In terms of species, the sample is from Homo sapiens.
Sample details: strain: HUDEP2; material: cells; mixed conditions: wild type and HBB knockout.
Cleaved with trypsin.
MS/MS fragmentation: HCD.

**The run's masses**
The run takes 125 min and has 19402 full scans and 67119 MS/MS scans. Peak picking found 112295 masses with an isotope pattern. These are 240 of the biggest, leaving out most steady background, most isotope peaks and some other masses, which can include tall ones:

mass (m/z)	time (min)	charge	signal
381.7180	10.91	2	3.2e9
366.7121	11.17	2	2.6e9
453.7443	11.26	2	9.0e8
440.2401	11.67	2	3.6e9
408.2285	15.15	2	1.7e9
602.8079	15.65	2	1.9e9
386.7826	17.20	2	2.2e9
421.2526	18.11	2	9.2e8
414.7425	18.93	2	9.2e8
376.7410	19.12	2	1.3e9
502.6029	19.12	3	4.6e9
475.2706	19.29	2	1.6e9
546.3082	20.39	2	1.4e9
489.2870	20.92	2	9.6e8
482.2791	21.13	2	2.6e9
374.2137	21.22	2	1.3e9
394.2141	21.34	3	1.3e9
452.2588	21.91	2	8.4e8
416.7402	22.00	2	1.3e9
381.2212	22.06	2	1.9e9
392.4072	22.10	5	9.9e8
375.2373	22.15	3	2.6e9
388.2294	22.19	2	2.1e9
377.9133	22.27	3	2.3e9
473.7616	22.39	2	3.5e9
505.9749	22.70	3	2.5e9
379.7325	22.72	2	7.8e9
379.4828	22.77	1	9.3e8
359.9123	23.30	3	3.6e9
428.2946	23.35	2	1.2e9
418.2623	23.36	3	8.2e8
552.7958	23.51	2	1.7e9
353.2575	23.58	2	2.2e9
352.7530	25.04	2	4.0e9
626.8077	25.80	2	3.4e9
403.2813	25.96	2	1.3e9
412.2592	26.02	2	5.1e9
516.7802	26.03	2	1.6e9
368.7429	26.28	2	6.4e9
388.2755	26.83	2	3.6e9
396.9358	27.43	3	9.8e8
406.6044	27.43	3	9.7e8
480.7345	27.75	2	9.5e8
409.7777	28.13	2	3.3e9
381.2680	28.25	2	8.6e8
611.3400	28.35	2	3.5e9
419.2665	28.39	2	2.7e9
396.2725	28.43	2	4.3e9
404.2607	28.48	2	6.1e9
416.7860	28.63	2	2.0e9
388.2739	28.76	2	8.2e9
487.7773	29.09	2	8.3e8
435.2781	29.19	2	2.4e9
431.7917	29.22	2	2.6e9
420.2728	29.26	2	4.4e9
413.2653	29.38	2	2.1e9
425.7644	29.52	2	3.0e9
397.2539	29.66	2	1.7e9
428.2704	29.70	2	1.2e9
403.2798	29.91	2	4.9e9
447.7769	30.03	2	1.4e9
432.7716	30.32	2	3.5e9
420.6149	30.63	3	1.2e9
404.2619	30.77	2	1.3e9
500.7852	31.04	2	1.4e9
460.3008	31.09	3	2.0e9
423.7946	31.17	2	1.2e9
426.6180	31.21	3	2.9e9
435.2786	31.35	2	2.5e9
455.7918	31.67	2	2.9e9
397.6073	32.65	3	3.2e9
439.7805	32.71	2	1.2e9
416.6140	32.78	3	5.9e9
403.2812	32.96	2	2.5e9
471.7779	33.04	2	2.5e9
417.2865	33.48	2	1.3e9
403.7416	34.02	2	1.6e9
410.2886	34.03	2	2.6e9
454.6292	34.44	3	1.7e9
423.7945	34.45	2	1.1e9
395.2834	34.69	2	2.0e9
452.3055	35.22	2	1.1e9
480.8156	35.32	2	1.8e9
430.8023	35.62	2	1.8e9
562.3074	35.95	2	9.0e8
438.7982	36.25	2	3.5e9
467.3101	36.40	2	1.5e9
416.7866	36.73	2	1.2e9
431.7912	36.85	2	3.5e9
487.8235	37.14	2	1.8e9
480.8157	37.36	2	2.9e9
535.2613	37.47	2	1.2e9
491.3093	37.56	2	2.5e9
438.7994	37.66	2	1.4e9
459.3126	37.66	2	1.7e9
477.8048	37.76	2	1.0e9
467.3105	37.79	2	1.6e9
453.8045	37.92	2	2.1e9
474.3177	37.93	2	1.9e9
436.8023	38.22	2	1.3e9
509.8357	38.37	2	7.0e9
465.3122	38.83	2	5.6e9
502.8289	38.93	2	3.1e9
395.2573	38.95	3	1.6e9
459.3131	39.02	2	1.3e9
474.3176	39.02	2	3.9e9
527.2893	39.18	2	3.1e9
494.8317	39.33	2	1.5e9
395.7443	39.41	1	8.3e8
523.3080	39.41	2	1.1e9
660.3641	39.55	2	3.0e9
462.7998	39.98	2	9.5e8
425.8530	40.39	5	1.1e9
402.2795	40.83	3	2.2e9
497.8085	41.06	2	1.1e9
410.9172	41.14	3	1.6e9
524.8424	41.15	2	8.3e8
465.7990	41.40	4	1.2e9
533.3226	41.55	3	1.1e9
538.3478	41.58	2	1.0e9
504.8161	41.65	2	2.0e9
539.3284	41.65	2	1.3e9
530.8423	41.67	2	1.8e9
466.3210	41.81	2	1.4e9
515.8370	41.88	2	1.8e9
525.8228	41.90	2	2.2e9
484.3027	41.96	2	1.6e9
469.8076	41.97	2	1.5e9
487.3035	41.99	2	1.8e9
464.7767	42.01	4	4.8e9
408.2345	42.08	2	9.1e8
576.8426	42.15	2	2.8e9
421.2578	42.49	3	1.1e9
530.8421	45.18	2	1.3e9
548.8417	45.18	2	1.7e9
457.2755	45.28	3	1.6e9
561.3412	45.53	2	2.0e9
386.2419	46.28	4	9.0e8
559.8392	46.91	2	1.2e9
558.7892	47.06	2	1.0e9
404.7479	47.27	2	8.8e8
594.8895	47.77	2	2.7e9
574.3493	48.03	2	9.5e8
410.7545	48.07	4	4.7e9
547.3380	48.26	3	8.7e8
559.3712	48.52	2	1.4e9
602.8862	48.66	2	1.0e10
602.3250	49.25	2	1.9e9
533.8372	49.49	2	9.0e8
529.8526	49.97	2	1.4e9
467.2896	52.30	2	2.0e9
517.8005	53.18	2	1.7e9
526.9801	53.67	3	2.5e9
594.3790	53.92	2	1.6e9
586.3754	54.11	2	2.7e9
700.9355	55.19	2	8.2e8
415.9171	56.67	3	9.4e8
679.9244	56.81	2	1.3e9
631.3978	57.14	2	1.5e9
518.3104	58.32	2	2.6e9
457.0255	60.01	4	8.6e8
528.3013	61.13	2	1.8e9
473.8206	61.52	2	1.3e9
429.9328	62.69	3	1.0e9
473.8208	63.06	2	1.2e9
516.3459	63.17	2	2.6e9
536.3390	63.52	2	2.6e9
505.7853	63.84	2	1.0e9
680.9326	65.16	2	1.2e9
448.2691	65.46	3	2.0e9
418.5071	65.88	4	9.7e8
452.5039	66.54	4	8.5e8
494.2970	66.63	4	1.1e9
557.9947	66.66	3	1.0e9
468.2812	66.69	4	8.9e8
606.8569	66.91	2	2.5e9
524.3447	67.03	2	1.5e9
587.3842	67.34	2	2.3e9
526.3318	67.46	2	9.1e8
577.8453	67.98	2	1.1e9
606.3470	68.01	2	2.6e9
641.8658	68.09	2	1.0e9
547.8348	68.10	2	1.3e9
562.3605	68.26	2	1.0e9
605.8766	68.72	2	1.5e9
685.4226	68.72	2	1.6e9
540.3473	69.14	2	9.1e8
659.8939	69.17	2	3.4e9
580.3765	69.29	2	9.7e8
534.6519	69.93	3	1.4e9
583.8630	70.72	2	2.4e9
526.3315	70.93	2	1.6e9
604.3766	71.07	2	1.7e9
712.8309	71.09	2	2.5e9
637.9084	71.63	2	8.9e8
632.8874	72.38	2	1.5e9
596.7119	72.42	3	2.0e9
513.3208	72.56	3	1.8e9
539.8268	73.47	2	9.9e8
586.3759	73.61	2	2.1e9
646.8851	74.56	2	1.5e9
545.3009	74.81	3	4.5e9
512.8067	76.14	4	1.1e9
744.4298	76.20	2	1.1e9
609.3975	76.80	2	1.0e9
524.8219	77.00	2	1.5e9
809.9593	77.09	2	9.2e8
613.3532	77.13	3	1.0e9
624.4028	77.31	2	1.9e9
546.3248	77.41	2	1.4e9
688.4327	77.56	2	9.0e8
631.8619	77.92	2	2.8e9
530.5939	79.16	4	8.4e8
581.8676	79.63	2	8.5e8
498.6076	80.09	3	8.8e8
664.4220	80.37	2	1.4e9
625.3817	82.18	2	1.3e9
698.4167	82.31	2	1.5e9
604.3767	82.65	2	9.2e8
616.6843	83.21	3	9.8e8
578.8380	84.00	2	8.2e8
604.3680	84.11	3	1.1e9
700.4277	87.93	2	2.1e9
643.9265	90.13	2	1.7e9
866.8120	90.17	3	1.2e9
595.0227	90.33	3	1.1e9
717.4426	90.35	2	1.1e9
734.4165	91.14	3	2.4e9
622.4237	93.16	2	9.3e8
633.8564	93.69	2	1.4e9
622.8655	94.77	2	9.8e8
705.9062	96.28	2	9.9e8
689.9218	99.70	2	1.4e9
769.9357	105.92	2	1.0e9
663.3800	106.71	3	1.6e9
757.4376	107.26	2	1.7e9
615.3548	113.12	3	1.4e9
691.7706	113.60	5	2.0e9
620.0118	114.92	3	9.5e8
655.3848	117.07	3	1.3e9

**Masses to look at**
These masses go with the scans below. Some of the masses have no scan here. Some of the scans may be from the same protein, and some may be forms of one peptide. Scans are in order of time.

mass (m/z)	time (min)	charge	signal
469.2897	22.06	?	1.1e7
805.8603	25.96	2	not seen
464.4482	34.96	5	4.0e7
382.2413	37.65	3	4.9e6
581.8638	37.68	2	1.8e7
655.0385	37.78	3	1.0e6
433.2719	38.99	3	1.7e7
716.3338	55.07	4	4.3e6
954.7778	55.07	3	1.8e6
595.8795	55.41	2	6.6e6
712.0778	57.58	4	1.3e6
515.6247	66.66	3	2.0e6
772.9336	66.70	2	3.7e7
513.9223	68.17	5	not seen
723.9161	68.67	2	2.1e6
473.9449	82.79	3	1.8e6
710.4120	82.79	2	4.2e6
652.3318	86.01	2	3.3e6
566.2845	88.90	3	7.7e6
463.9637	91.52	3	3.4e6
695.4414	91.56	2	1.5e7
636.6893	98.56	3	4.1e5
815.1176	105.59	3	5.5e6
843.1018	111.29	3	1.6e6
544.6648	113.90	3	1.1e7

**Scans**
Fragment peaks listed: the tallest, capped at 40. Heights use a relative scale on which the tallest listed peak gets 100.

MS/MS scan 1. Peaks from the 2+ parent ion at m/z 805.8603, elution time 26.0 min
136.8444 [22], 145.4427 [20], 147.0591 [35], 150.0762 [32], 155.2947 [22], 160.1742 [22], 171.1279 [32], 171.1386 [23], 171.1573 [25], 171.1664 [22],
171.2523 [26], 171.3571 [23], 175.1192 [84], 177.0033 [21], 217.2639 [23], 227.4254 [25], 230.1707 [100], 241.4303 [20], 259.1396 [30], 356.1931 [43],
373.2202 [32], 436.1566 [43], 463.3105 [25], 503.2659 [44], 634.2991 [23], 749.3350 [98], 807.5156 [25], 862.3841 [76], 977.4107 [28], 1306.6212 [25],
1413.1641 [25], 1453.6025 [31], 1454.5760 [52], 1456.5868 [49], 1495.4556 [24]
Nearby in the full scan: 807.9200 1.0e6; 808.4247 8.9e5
Plausible peptides:
  [+229.1629]-GSEMDNNC[+71.0371]SPTR (strong)
Protein: Methyl-CpG-binding domain protein 4 (MBD4, O95243)
Peak annotations: y1 at 175.1192; y3 at 373.2202; y7 at 862.3841; b3 at 503.2659; b5 at 749.3350; y2-NH3 at 259.1396; y3-NH3 at 356.1931; whole tag at 230.1707

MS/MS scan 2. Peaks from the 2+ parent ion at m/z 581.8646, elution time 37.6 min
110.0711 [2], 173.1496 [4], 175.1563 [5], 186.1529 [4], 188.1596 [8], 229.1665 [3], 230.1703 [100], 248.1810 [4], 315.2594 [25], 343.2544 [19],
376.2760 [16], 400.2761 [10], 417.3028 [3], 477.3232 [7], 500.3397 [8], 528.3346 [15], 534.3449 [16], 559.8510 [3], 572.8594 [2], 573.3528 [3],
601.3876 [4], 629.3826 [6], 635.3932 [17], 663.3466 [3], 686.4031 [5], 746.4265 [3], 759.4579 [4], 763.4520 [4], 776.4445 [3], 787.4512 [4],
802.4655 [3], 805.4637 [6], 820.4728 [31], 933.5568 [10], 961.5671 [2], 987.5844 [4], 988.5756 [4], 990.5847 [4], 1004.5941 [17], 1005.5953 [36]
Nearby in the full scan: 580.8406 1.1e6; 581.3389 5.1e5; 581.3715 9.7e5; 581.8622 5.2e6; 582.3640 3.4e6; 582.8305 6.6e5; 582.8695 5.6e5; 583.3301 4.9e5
Plausible peptides:
  (+229.16)-IGQTGTK(+229.16) (very strong)
Protein: Cell division cycle protein 27 homolog (CDC27, P30260)
Peak annotations: y1 at 376.2760; y2 at 477.3232; y3 at 534.3449; y4 at 635.3932; y5 at 763.4520; y6 at 820.4728; b1 at 343.2544; b2 at 400.2761; b3 at 528.3346; b4 at 629.3826; b5 at 686.4031; b6 at 787.4512; y5-NH3 at 746.4265; y6-H2O at 802.4655; a1 at 315.2594; a3 at 500.3397; a4 at 601.3876; a6 at 759.4579; prec-H2O++ at 572.8594; prec-NH3++ at 573.3528; whole tag at 230.1703

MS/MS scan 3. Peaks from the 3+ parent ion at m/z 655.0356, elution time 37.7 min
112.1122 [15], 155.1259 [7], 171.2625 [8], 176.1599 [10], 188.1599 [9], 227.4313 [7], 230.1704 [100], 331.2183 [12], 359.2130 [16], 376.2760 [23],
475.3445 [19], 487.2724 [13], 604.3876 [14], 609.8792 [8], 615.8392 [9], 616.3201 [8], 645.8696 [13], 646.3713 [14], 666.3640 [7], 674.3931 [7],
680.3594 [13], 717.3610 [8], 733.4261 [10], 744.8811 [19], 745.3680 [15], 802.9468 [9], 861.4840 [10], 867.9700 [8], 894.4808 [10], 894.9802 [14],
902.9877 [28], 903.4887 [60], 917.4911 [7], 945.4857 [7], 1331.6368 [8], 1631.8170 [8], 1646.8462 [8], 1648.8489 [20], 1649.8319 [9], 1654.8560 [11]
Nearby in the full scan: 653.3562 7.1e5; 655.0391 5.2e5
Plausible peptides:
  (+229.16)-EQEEK(+229.16)QEEVK(+229.16) (very strong)
Protein: YEATS domain-containing protein 2 (YEATS2, Q9ULM3)
Peak annotations: y1 at 376.2760; y2 at 475.3445; y3 at 604.3876; y4 at 733.4261; y5 at 861.4840; y6++ at 609.8792; y7++ at 674.3931; y9++ at 802.9468; b1 at 359.2130; b2 at 487.2724; b3 at 616.3201; b4 at 745.3680; b6++ at 615.8392; b7++ at 680.3594; b8++ at 744.8811; a1 at 331.2183; a4 at 717.3610; whole tag at 230.1704

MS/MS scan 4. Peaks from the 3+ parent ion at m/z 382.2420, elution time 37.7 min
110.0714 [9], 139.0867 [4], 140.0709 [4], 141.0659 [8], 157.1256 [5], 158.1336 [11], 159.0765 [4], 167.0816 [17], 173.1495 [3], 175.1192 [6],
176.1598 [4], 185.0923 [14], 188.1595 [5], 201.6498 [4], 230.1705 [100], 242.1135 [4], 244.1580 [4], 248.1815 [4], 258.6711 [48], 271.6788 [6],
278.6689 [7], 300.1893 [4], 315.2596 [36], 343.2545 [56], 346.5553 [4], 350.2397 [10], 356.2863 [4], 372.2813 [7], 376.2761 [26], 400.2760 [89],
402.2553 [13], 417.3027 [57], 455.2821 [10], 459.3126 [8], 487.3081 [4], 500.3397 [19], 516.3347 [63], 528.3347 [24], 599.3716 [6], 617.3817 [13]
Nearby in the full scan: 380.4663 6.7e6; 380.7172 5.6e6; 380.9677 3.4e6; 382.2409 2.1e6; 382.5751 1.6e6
Against scan 2, the neutral mass is about 18.01 Da lighter. Recurring here: that scan's b1, b2, b3 and y1. Shifted by that mass: scan 2's y2 to 459.3126, y3 to 516.3347, y4 to 617.3817.
Plausible peptides:
  (+229.16)-IGQTGT(-18.01)K(+229.16) (strong)
Protein: Cell division cycle protein 27 homolog (CDC27, P30260)
Peak annotations: y1 at 376.2761; y2 at 459.3126; y3 at 516.3347; y3++ at 258.6711; y4 at 617.3817; b1 at 343.2545; b2 at 400.2760; b3 at 528.3347; y4-H2O at 599.3716; y4-H2O++ at 300.1893; a1 at 315.2596; a2 at 372.2813; a3 at 500.3397; internal GT(-18.01) at 141.0659; internal TG at 159.0765; internal TGT(-18.01) at 242.1135; whole tag at 230.1705

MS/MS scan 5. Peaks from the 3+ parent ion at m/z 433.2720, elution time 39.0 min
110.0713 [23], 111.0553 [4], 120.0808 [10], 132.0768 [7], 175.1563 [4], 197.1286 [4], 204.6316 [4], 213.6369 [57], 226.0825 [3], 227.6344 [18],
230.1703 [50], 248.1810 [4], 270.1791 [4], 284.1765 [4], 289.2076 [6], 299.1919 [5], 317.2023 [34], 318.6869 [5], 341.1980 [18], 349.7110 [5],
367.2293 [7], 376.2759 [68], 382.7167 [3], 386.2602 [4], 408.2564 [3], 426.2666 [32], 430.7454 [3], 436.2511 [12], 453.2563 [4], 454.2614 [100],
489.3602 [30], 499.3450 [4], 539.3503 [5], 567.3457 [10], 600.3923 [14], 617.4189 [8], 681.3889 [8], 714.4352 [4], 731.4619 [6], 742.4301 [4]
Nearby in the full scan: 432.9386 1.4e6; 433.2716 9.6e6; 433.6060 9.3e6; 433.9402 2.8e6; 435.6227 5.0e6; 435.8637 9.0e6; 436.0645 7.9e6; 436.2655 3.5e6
Plausible peptides:
  (+229.16)-SHLNQLK(+229.16) (very strong)
Protein: tRNA dimethylallyltransferase (TRIT1, Q9H3H1)
Peak annotations: y1 at 376.2759; y2 at 489.3602; y3 at 617.4189; y4 at 731.4619; b1 at 317.2023; b2 at 454.2614; b2++ at 227.6344; b3 at 567.3457; b3++ at 284.1765; b4 at 681.3889; b4++ at 341.1980; y3-NH3 at 600.3923; y4-NH3 at 714.4352; b2-H2O at 436.2511; b6-NH3++ at 453.2563; a1 at 289.2076; a2 at 426.2666; a3 at 539.3503; immonium H at 110.0713; whole tag at 230.1703

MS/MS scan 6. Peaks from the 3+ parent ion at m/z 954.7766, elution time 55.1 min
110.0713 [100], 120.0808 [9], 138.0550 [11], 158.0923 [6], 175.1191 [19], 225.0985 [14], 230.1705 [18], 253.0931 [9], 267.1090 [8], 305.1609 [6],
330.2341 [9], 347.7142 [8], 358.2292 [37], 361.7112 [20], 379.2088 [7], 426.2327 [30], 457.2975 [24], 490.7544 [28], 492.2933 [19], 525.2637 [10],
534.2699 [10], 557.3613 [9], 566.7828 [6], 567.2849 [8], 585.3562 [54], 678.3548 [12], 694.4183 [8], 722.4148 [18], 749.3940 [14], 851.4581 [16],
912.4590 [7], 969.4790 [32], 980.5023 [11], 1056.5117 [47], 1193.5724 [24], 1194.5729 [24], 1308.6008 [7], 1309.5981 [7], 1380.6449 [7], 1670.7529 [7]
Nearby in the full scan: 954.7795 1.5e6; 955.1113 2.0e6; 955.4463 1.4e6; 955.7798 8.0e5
Plausible peptides:
  (+229.16)-QVQHEESTEGEADHSGYAGELGFR (very strong)
Protein: Ubiquitin recognition factor in ER-associated degradation protein 1 (UFD1, Q92890)
Peak annotations: y1 at 175.1191; y3 at 379.2088; y4 at 492.2933; y6 at 678.3548; y7 at 749.3940; y8 at 912.4590; y9 at 969.4790; y10 at 1056.5117; y11 at 1193.5724; y12 at 1308.6008; b1 at 358.2292; b2 at 457.2975; b3 at 585.3562; b4 at 722.4148; b4++ at 361.7112; b5 at 851.4581; b5++ at 426.2327; b6 at 980.5023; b6++ at 490.7544; b7++ at 534.2699; y1-NH3 at 158.0923; y2-NH3 at 305.1609; b7-H2O++ at 525.2637; a1 at 330.2341; a3 at 557.3613; a4 at 694.4183; internal HS at 225.0985; internal DH at 253.0931; internal HE at 267.1090; immonium H at 110.0713; immonium F at 120.0808; whole tag at 230.1705; y11 M+1 at 1194.5729; y12 M+1 at 1309.5981

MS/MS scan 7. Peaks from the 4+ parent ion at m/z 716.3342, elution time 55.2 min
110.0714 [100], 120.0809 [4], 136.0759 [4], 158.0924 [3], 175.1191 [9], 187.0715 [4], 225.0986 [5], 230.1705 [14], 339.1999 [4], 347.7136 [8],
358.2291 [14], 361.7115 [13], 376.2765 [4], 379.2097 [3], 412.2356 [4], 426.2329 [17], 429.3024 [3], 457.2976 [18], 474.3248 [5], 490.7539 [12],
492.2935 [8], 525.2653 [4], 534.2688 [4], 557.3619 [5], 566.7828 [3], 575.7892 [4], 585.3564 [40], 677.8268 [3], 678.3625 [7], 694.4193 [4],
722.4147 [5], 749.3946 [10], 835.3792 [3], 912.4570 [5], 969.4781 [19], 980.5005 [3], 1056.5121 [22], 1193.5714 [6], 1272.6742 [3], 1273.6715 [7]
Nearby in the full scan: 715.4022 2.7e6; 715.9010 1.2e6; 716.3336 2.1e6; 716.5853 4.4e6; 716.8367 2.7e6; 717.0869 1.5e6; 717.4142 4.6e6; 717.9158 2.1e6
Same neutral mass as scan 6, at another charge and at about the same time. Shared peaks include that scan's y3, y4, y6, y7, y8, y9, y10 and y11.
Plausible peptides:
  (+229.16)-QVQHEESTEGEADHSGYAGELGFR (very strong)
Protein: Ubiquitin recognition factor in ER-associated degradation protein 1 (UFD1, Q92890)
Peak annotations: y1 at 175.1191; y3 at 379.2097; y4 at 492.2935; y6 at 678.3625; y7 at 749.3946; y8 at 912.4570; y9 at 969.4781; y10 at 1056.5121; y11 at 1193.5714; b1 at 358.2291; b2 at 457.2976; b3 at 585.3564; b4 at 722.4147; b4++ at 361.7115; b5++ at 426.2329; b6 at 980.5005; b6++ at 490.7539; b7++ at 534.2688; b10++ at 677.8268; b13++ at 835.3792; y1-NH3 at 158.0924; b7-H2O++ at 525.2653; b8-H2O++ at 575.7892; a2 at 429.3024; a3 at 557.3619; a4 at 694.4193; internal EG at 187.0715; internal HS at 225.0986; immonium H at 110.0714; immonium F at 120.0809; immonium Y at 136.0759; whole tag at 230.1705

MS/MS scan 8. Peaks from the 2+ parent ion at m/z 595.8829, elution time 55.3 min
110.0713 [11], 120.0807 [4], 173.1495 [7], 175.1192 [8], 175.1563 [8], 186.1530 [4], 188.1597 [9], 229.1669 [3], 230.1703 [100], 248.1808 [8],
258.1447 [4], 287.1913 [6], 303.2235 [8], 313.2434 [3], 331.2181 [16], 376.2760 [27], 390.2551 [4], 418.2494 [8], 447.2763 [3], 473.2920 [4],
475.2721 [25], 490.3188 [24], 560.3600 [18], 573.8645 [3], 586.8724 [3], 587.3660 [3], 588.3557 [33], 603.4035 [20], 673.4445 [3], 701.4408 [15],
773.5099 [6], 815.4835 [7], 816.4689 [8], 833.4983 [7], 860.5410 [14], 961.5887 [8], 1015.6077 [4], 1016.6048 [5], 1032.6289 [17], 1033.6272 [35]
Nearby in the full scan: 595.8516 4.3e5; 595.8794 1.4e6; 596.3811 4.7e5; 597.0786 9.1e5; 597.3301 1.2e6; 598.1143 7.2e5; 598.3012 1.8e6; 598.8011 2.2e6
Plausible peptides:
  (+229.16)-TSGIINK(+229.16) (very strong)
Protein: Methyl-CpG-binding domain protein 4 (MBD4, O95243)
Peak annotations: y1 at 376.2760; y2 at 490.3188; y3 at 603.4035; y5 at 773.5099; y6 at 860.5410; b1 at 331.2181; b2 at 418.2494; b3 at 475.2721; b4 at 588.3557; b5 at 701.4408; b6 at 815.4835; y2-NH3 at 473.2920; a1 at 303.2235; a2 at 390.2551; a3 at 447.2763; a4 at 560.3600; a5 at 673.4445; prec-H2O++ at 586.8724; prec-NH3++ at 587.3660; internal SGI at 258.1447; whole tag at 230.1703

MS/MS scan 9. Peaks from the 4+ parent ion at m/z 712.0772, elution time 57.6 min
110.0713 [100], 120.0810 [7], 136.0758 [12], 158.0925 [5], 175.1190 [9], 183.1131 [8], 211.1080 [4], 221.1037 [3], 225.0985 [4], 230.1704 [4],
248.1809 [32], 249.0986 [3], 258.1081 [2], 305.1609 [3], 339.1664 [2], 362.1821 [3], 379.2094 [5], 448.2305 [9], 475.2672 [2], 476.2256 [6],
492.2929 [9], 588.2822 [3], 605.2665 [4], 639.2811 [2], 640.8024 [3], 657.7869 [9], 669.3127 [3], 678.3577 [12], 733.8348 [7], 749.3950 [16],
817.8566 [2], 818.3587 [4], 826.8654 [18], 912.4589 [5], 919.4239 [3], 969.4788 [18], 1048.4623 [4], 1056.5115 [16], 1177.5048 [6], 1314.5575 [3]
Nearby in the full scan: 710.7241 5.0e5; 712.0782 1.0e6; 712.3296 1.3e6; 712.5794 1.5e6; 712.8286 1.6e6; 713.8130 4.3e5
Plausible peptides:
  (+229.16)-QVQ(-17.03)HEESTEGEADHSGYAGELGFR (very weak)
  (+229.16)-Q(-17.03)VQHEESTEGEADHSGYAGELGFR (very weak)
Same sequence; the site is what is uncertain.
Protein: Ubiquitin recognition factor in ER-associated degradation protein 1 (UFD1, Q92890), if the peptide is right
Peak annotations (first sequence): y1 at 175.1190; y3 at 379.2094; y4 at 492.2929; y6 at 678.3577; y7 at 749.3950; y8 at 912.4589; y9 at 969.4788; y10 at 1056.5115; b9++ at 640.8024; b10++ at 669.3127; b11++ at 733.8348; b13++ at 826.8654; b20++ at 1177.5048; y1-NH3 at 158.0925; y2-NH3 at 305.1609; y3-NH3 at 362.1821; y4-NH3 at 475.2672; y11-H2O++ at 588.2822; b13-H2O++ at 817.8566; b13-NH3++ at 818.3587; internal VQ(-17.03)-CO at 183.1131; internal VQ(-17.03) at 211.1080; internal Q(-17.03)H-CO at 221.1037; internal HS at 225.0985; internal Q(-17.03)H at 249.0986; internal GEA at 258.1081; immonium H at 110.0713; immonium F at 120.0810; immonium Y at 136.0758; whole tag at 230.1704

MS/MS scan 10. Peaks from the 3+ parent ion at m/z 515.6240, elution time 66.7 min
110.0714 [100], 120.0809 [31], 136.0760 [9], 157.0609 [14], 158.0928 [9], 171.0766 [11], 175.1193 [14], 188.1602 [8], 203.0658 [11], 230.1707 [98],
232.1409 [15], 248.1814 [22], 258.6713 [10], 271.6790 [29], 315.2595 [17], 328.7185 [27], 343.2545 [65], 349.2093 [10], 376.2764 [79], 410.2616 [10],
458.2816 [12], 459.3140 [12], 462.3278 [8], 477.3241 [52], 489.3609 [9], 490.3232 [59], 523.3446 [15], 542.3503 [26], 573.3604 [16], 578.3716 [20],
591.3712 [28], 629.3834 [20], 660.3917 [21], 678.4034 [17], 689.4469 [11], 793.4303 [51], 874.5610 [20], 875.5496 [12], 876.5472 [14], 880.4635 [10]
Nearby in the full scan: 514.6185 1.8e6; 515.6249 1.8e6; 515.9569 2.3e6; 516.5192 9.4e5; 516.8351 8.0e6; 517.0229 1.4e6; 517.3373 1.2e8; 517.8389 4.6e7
Plausible peptides:
  (+229.16)-LFTSDSSTTK(+229.16) (very strong)
Protein: Cell division cycle protein 27 homolog (CDC27, P30260)
Peak annotations: y1 at 376.2764; y2 at 477.3241; y3 at 578.3716; b1 at 343.2545; b2 at 490.3232; b3 at 591.3712; b4 at 678.4034; b5 at 793.4303; b6 at 880.4635; y2-H2O at 459.3140; b3-H2O at 573.3604; b4-H2O at 660.3917; a1 at 315.2595; a2 at 462.3278; internal SD at 203.0658; immonium F at 120.0809; whole tag at 230.1707

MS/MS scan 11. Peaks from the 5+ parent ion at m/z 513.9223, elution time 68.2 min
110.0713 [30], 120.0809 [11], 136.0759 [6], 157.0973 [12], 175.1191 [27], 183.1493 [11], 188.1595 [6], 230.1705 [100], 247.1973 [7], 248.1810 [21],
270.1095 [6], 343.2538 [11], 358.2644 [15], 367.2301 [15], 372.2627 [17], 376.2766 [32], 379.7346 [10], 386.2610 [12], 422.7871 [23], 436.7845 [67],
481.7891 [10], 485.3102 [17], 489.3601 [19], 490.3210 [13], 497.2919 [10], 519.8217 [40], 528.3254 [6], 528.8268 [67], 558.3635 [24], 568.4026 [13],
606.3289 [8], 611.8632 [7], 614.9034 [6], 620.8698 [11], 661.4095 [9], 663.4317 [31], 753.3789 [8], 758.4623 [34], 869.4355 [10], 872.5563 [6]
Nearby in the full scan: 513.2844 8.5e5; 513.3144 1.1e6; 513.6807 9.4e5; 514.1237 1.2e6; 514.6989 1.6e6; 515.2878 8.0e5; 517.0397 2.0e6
Plausible peptides:
  (+229.16)-K(+229.16)GVEPSPSPIK(+229.16)PGDIK(+229.16) (very strong)
Protein: Ubiquitin recognition factor in ER-associated degradation protein 1 (UFD1, Q92890)
Peak annotations: y1 at 376.2766; y2 at 489.3601; y4 at 661.4095; y5 at 758.4623; y5++ at 379.7346; y6++ at 558.3635; y7++ at 614.9034; y8++ at 663.4317; b3++ at 372.2627; b4 at 872.5563; b4++ at 436.7845; b5++ at 485.3102; b6++ at 528.8268; b8++ at 620.8698; y1-H2O at 358.2644; b6-H2O++ at 519.8217; b8-H2O++ at 611.8632; internal GV at 157.0973; internal PGD at 270.1095; internal PIK(+229.16) at 568.4026; whole tag at 230.1705

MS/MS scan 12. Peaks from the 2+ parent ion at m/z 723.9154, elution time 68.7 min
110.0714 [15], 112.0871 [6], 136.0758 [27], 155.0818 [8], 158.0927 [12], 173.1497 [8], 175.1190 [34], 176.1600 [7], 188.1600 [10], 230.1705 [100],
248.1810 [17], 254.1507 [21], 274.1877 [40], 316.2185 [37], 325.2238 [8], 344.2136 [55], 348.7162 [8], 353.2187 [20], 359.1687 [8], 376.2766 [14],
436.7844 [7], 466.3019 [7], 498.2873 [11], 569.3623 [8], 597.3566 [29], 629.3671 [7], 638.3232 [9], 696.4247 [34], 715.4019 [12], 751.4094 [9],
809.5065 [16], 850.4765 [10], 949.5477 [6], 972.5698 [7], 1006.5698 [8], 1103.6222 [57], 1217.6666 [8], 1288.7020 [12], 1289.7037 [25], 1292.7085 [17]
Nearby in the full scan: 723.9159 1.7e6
Plausible peptides:
  (+229.16)-NPGVVIYVNSR (very strong)
Protein: Large ribosomal subunit protein mL43 (MRPL43, Q8N983)
Peak annotations: y1 at 175.1190; y5 at 638.3232; y6 at 751.4094; y7 at 850.4765; y8 at 949.5477; y9 at 1006.5698; y10 at 1103.6222; b1 at 344.2136; b3 at 498.2873; b4 at 597.3566; b5 at 696.4247; b6 at 809.5065; b7 at 972.5698; y1-NH3 at 158.0927; y3-NH3 at 359.1687; a1 at 316.2185; a4 at 569.3623; prec-NH3++ at 715.4019; internal PG at 155.0818; internal PGV at 254.1507; internal PGVV at 353.2187; internal PGVVI at 466.3019; internal PGVVIY at 629.3671; immonium R-NH3 at 112.0871; immonium Y at 136.0758; whole tag at 230.1705

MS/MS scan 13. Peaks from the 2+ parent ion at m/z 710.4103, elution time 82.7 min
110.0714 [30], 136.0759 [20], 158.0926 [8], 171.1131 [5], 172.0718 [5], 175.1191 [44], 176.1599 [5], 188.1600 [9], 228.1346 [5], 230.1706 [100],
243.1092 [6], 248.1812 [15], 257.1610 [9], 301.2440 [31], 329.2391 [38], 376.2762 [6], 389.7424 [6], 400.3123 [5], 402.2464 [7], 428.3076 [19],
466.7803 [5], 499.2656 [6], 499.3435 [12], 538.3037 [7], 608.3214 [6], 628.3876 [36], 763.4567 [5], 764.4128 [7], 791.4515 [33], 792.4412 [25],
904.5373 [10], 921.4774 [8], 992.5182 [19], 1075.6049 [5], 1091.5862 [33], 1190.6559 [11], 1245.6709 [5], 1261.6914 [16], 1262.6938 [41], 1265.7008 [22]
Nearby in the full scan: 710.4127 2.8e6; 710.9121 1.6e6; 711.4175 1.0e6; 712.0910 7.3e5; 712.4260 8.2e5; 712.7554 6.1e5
Plausible peptides:
  (+229.16)-VVAEYLNGAVR (very strong)
Protein: Large ribosomal subunit protein mL43 (MRPL43, Q8N983)
Peak annotations: y1 at 175.1191; y4 at 402.2464; y7 at 792.4412; y8 at 921.4774; y9 at 992.5182; y10 at 1091.5862; b1 at 329.2391; b2 at 428.3076; b3 at 499.3435; b4 at 628.3876; b5 at 791.4515; b6 at 904.5373; b8 at 1075.6049; y1-NH3 at 158.0926; y2-NH3 at 257.1610; y5-NH3 at 499.2656; a1 at 301.2440; a2 at 400.3123; a5 at 763.4567; internal VA at 171.1131; internal NG at 172.0718; internal LN at 228.1346; internal NGA at 243.1092; immonium Y at 136.0759; whole tag at 230.1706

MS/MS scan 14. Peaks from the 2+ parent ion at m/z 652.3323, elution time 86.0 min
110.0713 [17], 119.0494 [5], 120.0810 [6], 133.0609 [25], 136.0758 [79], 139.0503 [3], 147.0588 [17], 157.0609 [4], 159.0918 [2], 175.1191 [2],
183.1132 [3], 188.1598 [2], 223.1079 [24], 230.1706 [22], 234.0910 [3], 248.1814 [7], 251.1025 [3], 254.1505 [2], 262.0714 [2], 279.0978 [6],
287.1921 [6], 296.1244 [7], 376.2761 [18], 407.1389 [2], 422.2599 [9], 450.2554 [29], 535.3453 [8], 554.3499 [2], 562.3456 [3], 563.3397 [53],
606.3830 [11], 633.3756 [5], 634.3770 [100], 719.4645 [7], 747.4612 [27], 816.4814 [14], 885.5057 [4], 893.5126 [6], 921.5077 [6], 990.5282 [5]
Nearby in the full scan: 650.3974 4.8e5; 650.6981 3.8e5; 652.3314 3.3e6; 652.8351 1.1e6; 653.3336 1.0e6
Plausible peptides:
  [+229.1629]-GYLALC[+71.0371]SYN (strong)
Protein: Cell division cycle protein 27 homolog (CDC27, P30260)
Peak annotations: y1 at 133.0609; y2 at 296.1244; b1 at 287.1921; b2 at 450.2554; b3 at 563.3397; b4 at 634.3770; b5 at 747.4612; b6 at 921.5077; y2-NH3 at 279.0978; b7-H2O at 990.5282; a2 at 422.2599; a3 at 535.3453; a4 at 606.3830; a5 at 719.4645; a6 at 893.5126; internal SY-CO at 223.1079; internal SY at 251.1025; immonium Y at 136.0758; whole tag at 230.1706

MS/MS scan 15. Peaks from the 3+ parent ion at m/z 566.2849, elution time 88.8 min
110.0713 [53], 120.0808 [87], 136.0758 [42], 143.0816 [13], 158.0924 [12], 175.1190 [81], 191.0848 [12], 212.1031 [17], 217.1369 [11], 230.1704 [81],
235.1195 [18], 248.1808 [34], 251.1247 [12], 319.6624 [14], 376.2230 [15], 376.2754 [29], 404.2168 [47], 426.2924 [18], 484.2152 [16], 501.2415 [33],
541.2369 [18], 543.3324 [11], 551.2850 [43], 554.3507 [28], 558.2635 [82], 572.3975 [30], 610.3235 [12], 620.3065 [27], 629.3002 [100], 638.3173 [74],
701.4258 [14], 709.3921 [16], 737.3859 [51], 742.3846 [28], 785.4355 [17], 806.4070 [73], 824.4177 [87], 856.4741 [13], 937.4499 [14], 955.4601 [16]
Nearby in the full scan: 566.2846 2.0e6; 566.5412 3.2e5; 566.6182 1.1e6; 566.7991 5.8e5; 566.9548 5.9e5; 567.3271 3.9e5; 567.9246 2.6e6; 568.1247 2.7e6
Plausible peptides:
  [+229.1629]-C[+71.0371]FSVSMLAGPNDR (strong)
Protein: Ubiquitin recognition factor in ER-associated degradation protein 1 (UFD1, Q92890)
Peak annotations: y1 at 175.1190; y4 at 501.2415; y4++ at 251.1247; y5 at 558.2635; y6 at 629.3002; y7 at 742.3846; b1 at 404.2168; b2 at 551.2850; b3 at 638.3173; b4 at 737.3859; b5 at 824.4177; b6 at 955.4601; y1-NH3 at 158.0924; y4-NH3 at 484.2152; y5-NH3 at 541.2369; b3-H2O at 620.3065; b5-H2O at 806.4070; b6-H2O at 937.4499; a1 at 376.2230; a3 at 610.3235; a4 at 709.3921; internal PN at 212.1031; immonium F at 120.0808; whole tag at 230.1704

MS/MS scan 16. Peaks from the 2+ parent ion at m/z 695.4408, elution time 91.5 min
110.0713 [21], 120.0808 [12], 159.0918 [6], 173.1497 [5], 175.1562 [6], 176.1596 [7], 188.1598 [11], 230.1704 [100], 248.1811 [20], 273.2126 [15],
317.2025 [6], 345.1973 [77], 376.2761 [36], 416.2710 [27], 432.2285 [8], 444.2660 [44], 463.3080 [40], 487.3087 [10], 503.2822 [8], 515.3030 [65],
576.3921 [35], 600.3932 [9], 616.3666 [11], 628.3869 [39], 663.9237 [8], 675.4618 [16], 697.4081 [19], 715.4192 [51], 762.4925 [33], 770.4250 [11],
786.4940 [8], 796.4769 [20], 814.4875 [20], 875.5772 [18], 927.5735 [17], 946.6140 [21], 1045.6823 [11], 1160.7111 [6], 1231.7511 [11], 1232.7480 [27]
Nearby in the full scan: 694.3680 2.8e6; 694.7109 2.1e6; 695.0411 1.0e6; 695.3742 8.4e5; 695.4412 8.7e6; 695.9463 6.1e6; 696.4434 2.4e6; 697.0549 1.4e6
Plausible peptides:
  (+229.16)-DVALSVLSK(+229.16) (very strong)
Protein: Cell division cycle protein 27 homolog (CDC27, P30260)
Peak annotations: y1 at 376.2761; y2 at 463.3080; y3 at 576.3921; y4 at 675.4618; y5 at 762.4925; y6 at 875.5772; y7 at 946.6140; y8 at 1045.6823; b1 at 345.1973; b2 at 444.2660; b3 at 515.3030; b4 at 628.3869; b5 at 715.4192; b6 at 814.4875; b7 at 927.5735; b5-H2O at 697.4081; b6-H2O at 796.4769; a1 at 317.2025; a2 at 416.2710; a3 at 487.3087; a4 at 600.3932; a6 at 786.4940; whole tag at 230.1704

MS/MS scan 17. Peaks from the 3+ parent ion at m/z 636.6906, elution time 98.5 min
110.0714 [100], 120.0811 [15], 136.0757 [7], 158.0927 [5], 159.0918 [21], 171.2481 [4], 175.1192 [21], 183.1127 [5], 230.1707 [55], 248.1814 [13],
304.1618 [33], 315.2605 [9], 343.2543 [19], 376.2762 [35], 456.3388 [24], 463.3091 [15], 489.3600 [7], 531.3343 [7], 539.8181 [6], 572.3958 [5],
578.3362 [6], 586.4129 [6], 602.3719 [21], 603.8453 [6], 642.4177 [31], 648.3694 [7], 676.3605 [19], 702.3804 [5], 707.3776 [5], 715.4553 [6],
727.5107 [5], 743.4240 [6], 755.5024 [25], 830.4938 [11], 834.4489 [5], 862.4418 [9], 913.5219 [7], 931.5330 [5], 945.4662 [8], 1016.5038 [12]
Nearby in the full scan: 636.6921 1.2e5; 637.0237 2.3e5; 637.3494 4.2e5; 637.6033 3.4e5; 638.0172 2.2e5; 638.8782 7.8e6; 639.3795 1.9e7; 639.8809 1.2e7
Plausible peptides:
  (+229.16)-ILWLHADQAVLDER (very strong)
Protein: tRNA dimethylallyltransferase (TRIT1, Q9H3H1)
Peak annotations: y1 at 175.1192; y2 at 304.1618; y6 at 702.3804; y8 at 945.4662; y9 at 1016.5038; b1 at 343.2543; b2 at 456.3388; b3 at 642.4177; b4 at 755.5024; b7++ at 539.8181; b8++ at 603.8453; y1-NH3 at 158.0927; a1 at 315.2605; a4 at 727.5107; immonium H at 110.0714; immonium W at 159.0918; whole tag at 230.1707

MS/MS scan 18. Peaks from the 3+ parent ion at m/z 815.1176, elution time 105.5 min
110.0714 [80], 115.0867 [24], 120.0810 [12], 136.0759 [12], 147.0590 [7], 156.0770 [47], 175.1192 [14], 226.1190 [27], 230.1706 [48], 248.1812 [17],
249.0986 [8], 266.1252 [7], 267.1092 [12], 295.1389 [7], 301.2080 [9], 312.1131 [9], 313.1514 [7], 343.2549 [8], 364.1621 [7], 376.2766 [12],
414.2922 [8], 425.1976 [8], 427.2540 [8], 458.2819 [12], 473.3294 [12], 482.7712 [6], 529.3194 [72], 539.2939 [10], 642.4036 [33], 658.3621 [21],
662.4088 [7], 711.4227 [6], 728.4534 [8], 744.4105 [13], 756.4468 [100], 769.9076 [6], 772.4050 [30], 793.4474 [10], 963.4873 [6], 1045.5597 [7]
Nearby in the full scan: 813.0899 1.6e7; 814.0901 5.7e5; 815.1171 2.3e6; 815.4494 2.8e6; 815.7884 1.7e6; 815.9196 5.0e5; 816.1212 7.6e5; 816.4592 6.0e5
Plausible peptides:
  [+229.1629]-ALDINPQSSVLLC[+71.0371]HIGVVQH (strong)
Protein: Cell division cycle protein 27 homolog (CDC27, P30260)
Peak annotations: y1 at 156.0770; y5 at 539.2939; y8 at 963.4873; b1 at 301.2080; b2 at 414.2922; b3 at 529.3194; b4 at 642.4036; b5 at 756.4468; y2-H2O at 266.1252; y2-NH3 at 267.1092; y7-NH3 at 772.4050; a5 at 728.4534; internal PQ at 226.1190; internal PQS-H2O at 295.1389; internal C[+71.0371]H at 312.1131; internal PQS at 313.1514; internal LC[+71.0371]H at 425.1976; immonium H at 110.0714; whole tag at 230.1706

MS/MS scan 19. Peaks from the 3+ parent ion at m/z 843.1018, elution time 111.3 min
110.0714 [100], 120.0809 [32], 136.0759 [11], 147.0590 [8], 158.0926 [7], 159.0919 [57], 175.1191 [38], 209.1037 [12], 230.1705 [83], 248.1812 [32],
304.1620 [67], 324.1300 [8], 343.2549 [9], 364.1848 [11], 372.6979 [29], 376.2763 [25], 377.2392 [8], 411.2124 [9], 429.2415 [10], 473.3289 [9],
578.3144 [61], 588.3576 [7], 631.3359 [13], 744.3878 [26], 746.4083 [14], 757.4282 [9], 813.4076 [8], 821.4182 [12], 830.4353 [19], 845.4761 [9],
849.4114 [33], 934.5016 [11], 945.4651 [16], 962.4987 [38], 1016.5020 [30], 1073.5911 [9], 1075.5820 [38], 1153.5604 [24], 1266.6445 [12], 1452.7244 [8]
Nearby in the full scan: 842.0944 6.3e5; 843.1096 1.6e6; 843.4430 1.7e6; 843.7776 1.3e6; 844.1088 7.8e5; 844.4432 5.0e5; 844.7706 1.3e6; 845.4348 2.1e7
Against scan 17, this peptide measures about 619.23 Da heavier. Recurring here: scan 17's y1, y2, y8 and y9. Moved by the same mass: scan 17's b1 to 962.4987 (b6 here), b2 to 1075.5820 (b7 here).
Plausible peptides:
  [+229.1629]-FSNPC[+71.0371]ILWLHADQAVLDER (strong)
Protein: tRNA dimethylallyltransferase (TRIT1, Q9H3H1)
Peak annotations: y1 at 175.1191; y2 at 304.1620; y5 at 631.3359; y7 at 830.4353; y8 at 945.4651; y9 at 1016.5020; y10 at 1153.5604; y11 at 1266.6445; y12 at 1452.7244; b1 at 377.2392; b3 at 578.3144; b5 at 849.4114; b6 at 962.4987; b7 at 1075.5820; y1-NH3 at 158.0926; y7-NH3 at 813.4076; a5 at 821.4182; a6 at 934.5016; internal HA at 209.1037; internal HAD at 324.1300; immonium H at 110.0714; immonium F at 120.0809; immonium W at 159.0919; whole tag at 230.1705

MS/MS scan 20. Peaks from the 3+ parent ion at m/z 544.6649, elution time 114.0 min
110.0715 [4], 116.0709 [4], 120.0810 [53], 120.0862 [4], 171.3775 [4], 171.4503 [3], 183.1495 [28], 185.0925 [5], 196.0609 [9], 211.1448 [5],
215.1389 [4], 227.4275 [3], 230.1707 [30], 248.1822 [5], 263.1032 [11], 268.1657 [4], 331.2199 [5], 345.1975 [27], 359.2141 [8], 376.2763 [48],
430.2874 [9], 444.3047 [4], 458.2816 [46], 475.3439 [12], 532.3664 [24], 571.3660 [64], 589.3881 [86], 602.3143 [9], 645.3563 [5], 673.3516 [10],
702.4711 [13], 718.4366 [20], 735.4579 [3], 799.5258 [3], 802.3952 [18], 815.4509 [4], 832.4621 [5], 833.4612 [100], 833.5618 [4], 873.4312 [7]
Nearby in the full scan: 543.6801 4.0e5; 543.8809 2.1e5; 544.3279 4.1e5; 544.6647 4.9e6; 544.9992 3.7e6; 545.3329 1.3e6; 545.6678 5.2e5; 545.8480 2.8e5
Plausible peptides:
  (+229.16)-DLLFDPLGGVK(+229.16) (very strong)
Protein: Zinc finger CCCH domain-containing protein 7B (ZC3H7B, Q9UGR2)
Peak annotations: y1 at 376.2763; y2 at 475.3439; y3 at 532.3664; y4 at 589.3881; y5 at 702.4711; y6 at 799.5258; b1 at 345.1975; b2 at 458.2816; b3 at 571.3660; b4 at 718.4366; b5 at 833.4612; b5-H2O at 815.4509; a2 at 430.2874; internal PL-CO at 183.1495; internal PL at 211.1448; internal FD at 263.1032; internal PLG at 268.1657; immonium F at 120.0810; whole tag at 230.1707

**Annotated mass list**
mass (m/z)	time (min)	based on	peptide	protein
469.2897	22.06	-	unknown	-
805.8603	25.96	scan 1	[+229.1629]-GSEMDNNC[+71.0371]SPTR	MBD4
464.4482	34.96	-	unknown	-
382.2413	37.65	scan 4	(+229.16)-IGQTGT(-18.01)K(+229.16)	CDC27
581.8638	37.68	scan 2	(+229.16)-IGQTGTK(+229.16)	CDC27
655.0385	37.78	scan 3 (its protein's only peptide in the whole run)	(+229.16)-EQEEK(+229.16)QEEVK(+229.16)	YEATS2 (rests on one peptide)
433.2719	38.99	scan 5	(+229.16)-SHLNQLK(+229.16)	TRIT1
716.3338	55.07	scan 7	(+229.16)-QVQHEESTEGEADHSGYAGELGFR	UFD1
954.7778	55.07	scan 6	(+229.16)-QVQHEESTEGEADHSGYAGELGFR	UFD1
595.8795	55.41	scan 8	(+229.16)-TSGIINK(+229.16)	MBD4
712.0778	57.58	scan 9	(+229.16)-QVQ(-17.03)HEESTEGEADHSGYAGELGFR (only a guess)	UFD1, if the peptide is right
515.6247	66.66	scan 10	(+229.16)-LFTSDSSTTK(+229.16)	CDC27
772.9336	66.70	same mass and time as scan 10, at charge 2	(+229.16)-LFTSDSSTTK(+229.16)	CDC27
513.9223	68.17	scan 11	(+229.16)-K(+229.16)GVEPSPSPIK(+229.16)PGDIK(+229.16)	UFD1
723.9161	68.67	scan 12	(+229.16)-NPGVVIYVNSR	MRPL43
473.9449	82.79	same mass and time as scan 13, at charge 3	(+229.16)-VVAEYLNGAVR	MRPL43
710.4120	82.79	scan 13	(+229.16)-VVAEYLNGAVR	MRPL43
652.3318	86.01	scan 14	[+229.1629]-GYLALC[+71.0371]SYN	CDC27
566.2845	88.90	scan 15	[+229.1629]-C[+71.0371]FSVSMLAGPNDR	UFD1
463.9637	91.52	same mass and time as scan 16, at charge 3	(+229.16)-DVALSVLSK(+229.16)	CDC27
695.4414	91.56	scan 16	(+229.16)-DVALSVLSK(+229.16)	CDC27
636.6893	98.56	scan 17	(+229.16)-ILWLHADQAVLDER	TRIT1
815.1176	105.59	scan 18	[+229.1629]-ALDINPQSSVLLC[+71.0371]HIGVVQH	CDC27
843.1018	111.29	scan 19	[+229.1629]-FSNPC[+71.0371]ILWLHADQAVLDER	TRIT1
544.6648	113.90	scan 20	(+229.16)-DLLFDPLGGVK(+229.16)	ZC3H7B

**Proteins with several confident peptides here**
- Scans 1 and 8: 2 peptides of Methyl-CpG-binding domain protein 4 (MBD4, O95243). These scans cover residues 329-335 and 379-390 of its 580 residues.
- Scans 2, 4, 10, 14, 16 and 18: 5 peptides of Cell division cycle protein 27 homolog (CDC27, P30260). These scans cover residues 324-330, 381-390, 472-480, 549-557 and 661-680 of its 824 residues.
- Scans 5, 17 and 19: 3 peptides of tRNA dimethylallyltransferase (TRIT1, Q9H3H1). These scans cover residues 221-239 and 418-424 of its 467 residues.
- Scans 6, 7, 11 and 15: 3 peptides of Ubiquitin recognition factor in ER-associated degradation protein 1 (UFD1, Q92890). These scans cover residues 25-37, 203-226 and 240-255 of its 307 residues. Scan 9 may belong here too.
- Scans 12 and 13: 2 peptides of Large ribosomal subunit protein mL43 (MRPL43, Q8N983). These scans cover residues 58-68 and 75-85 of its 215 residues.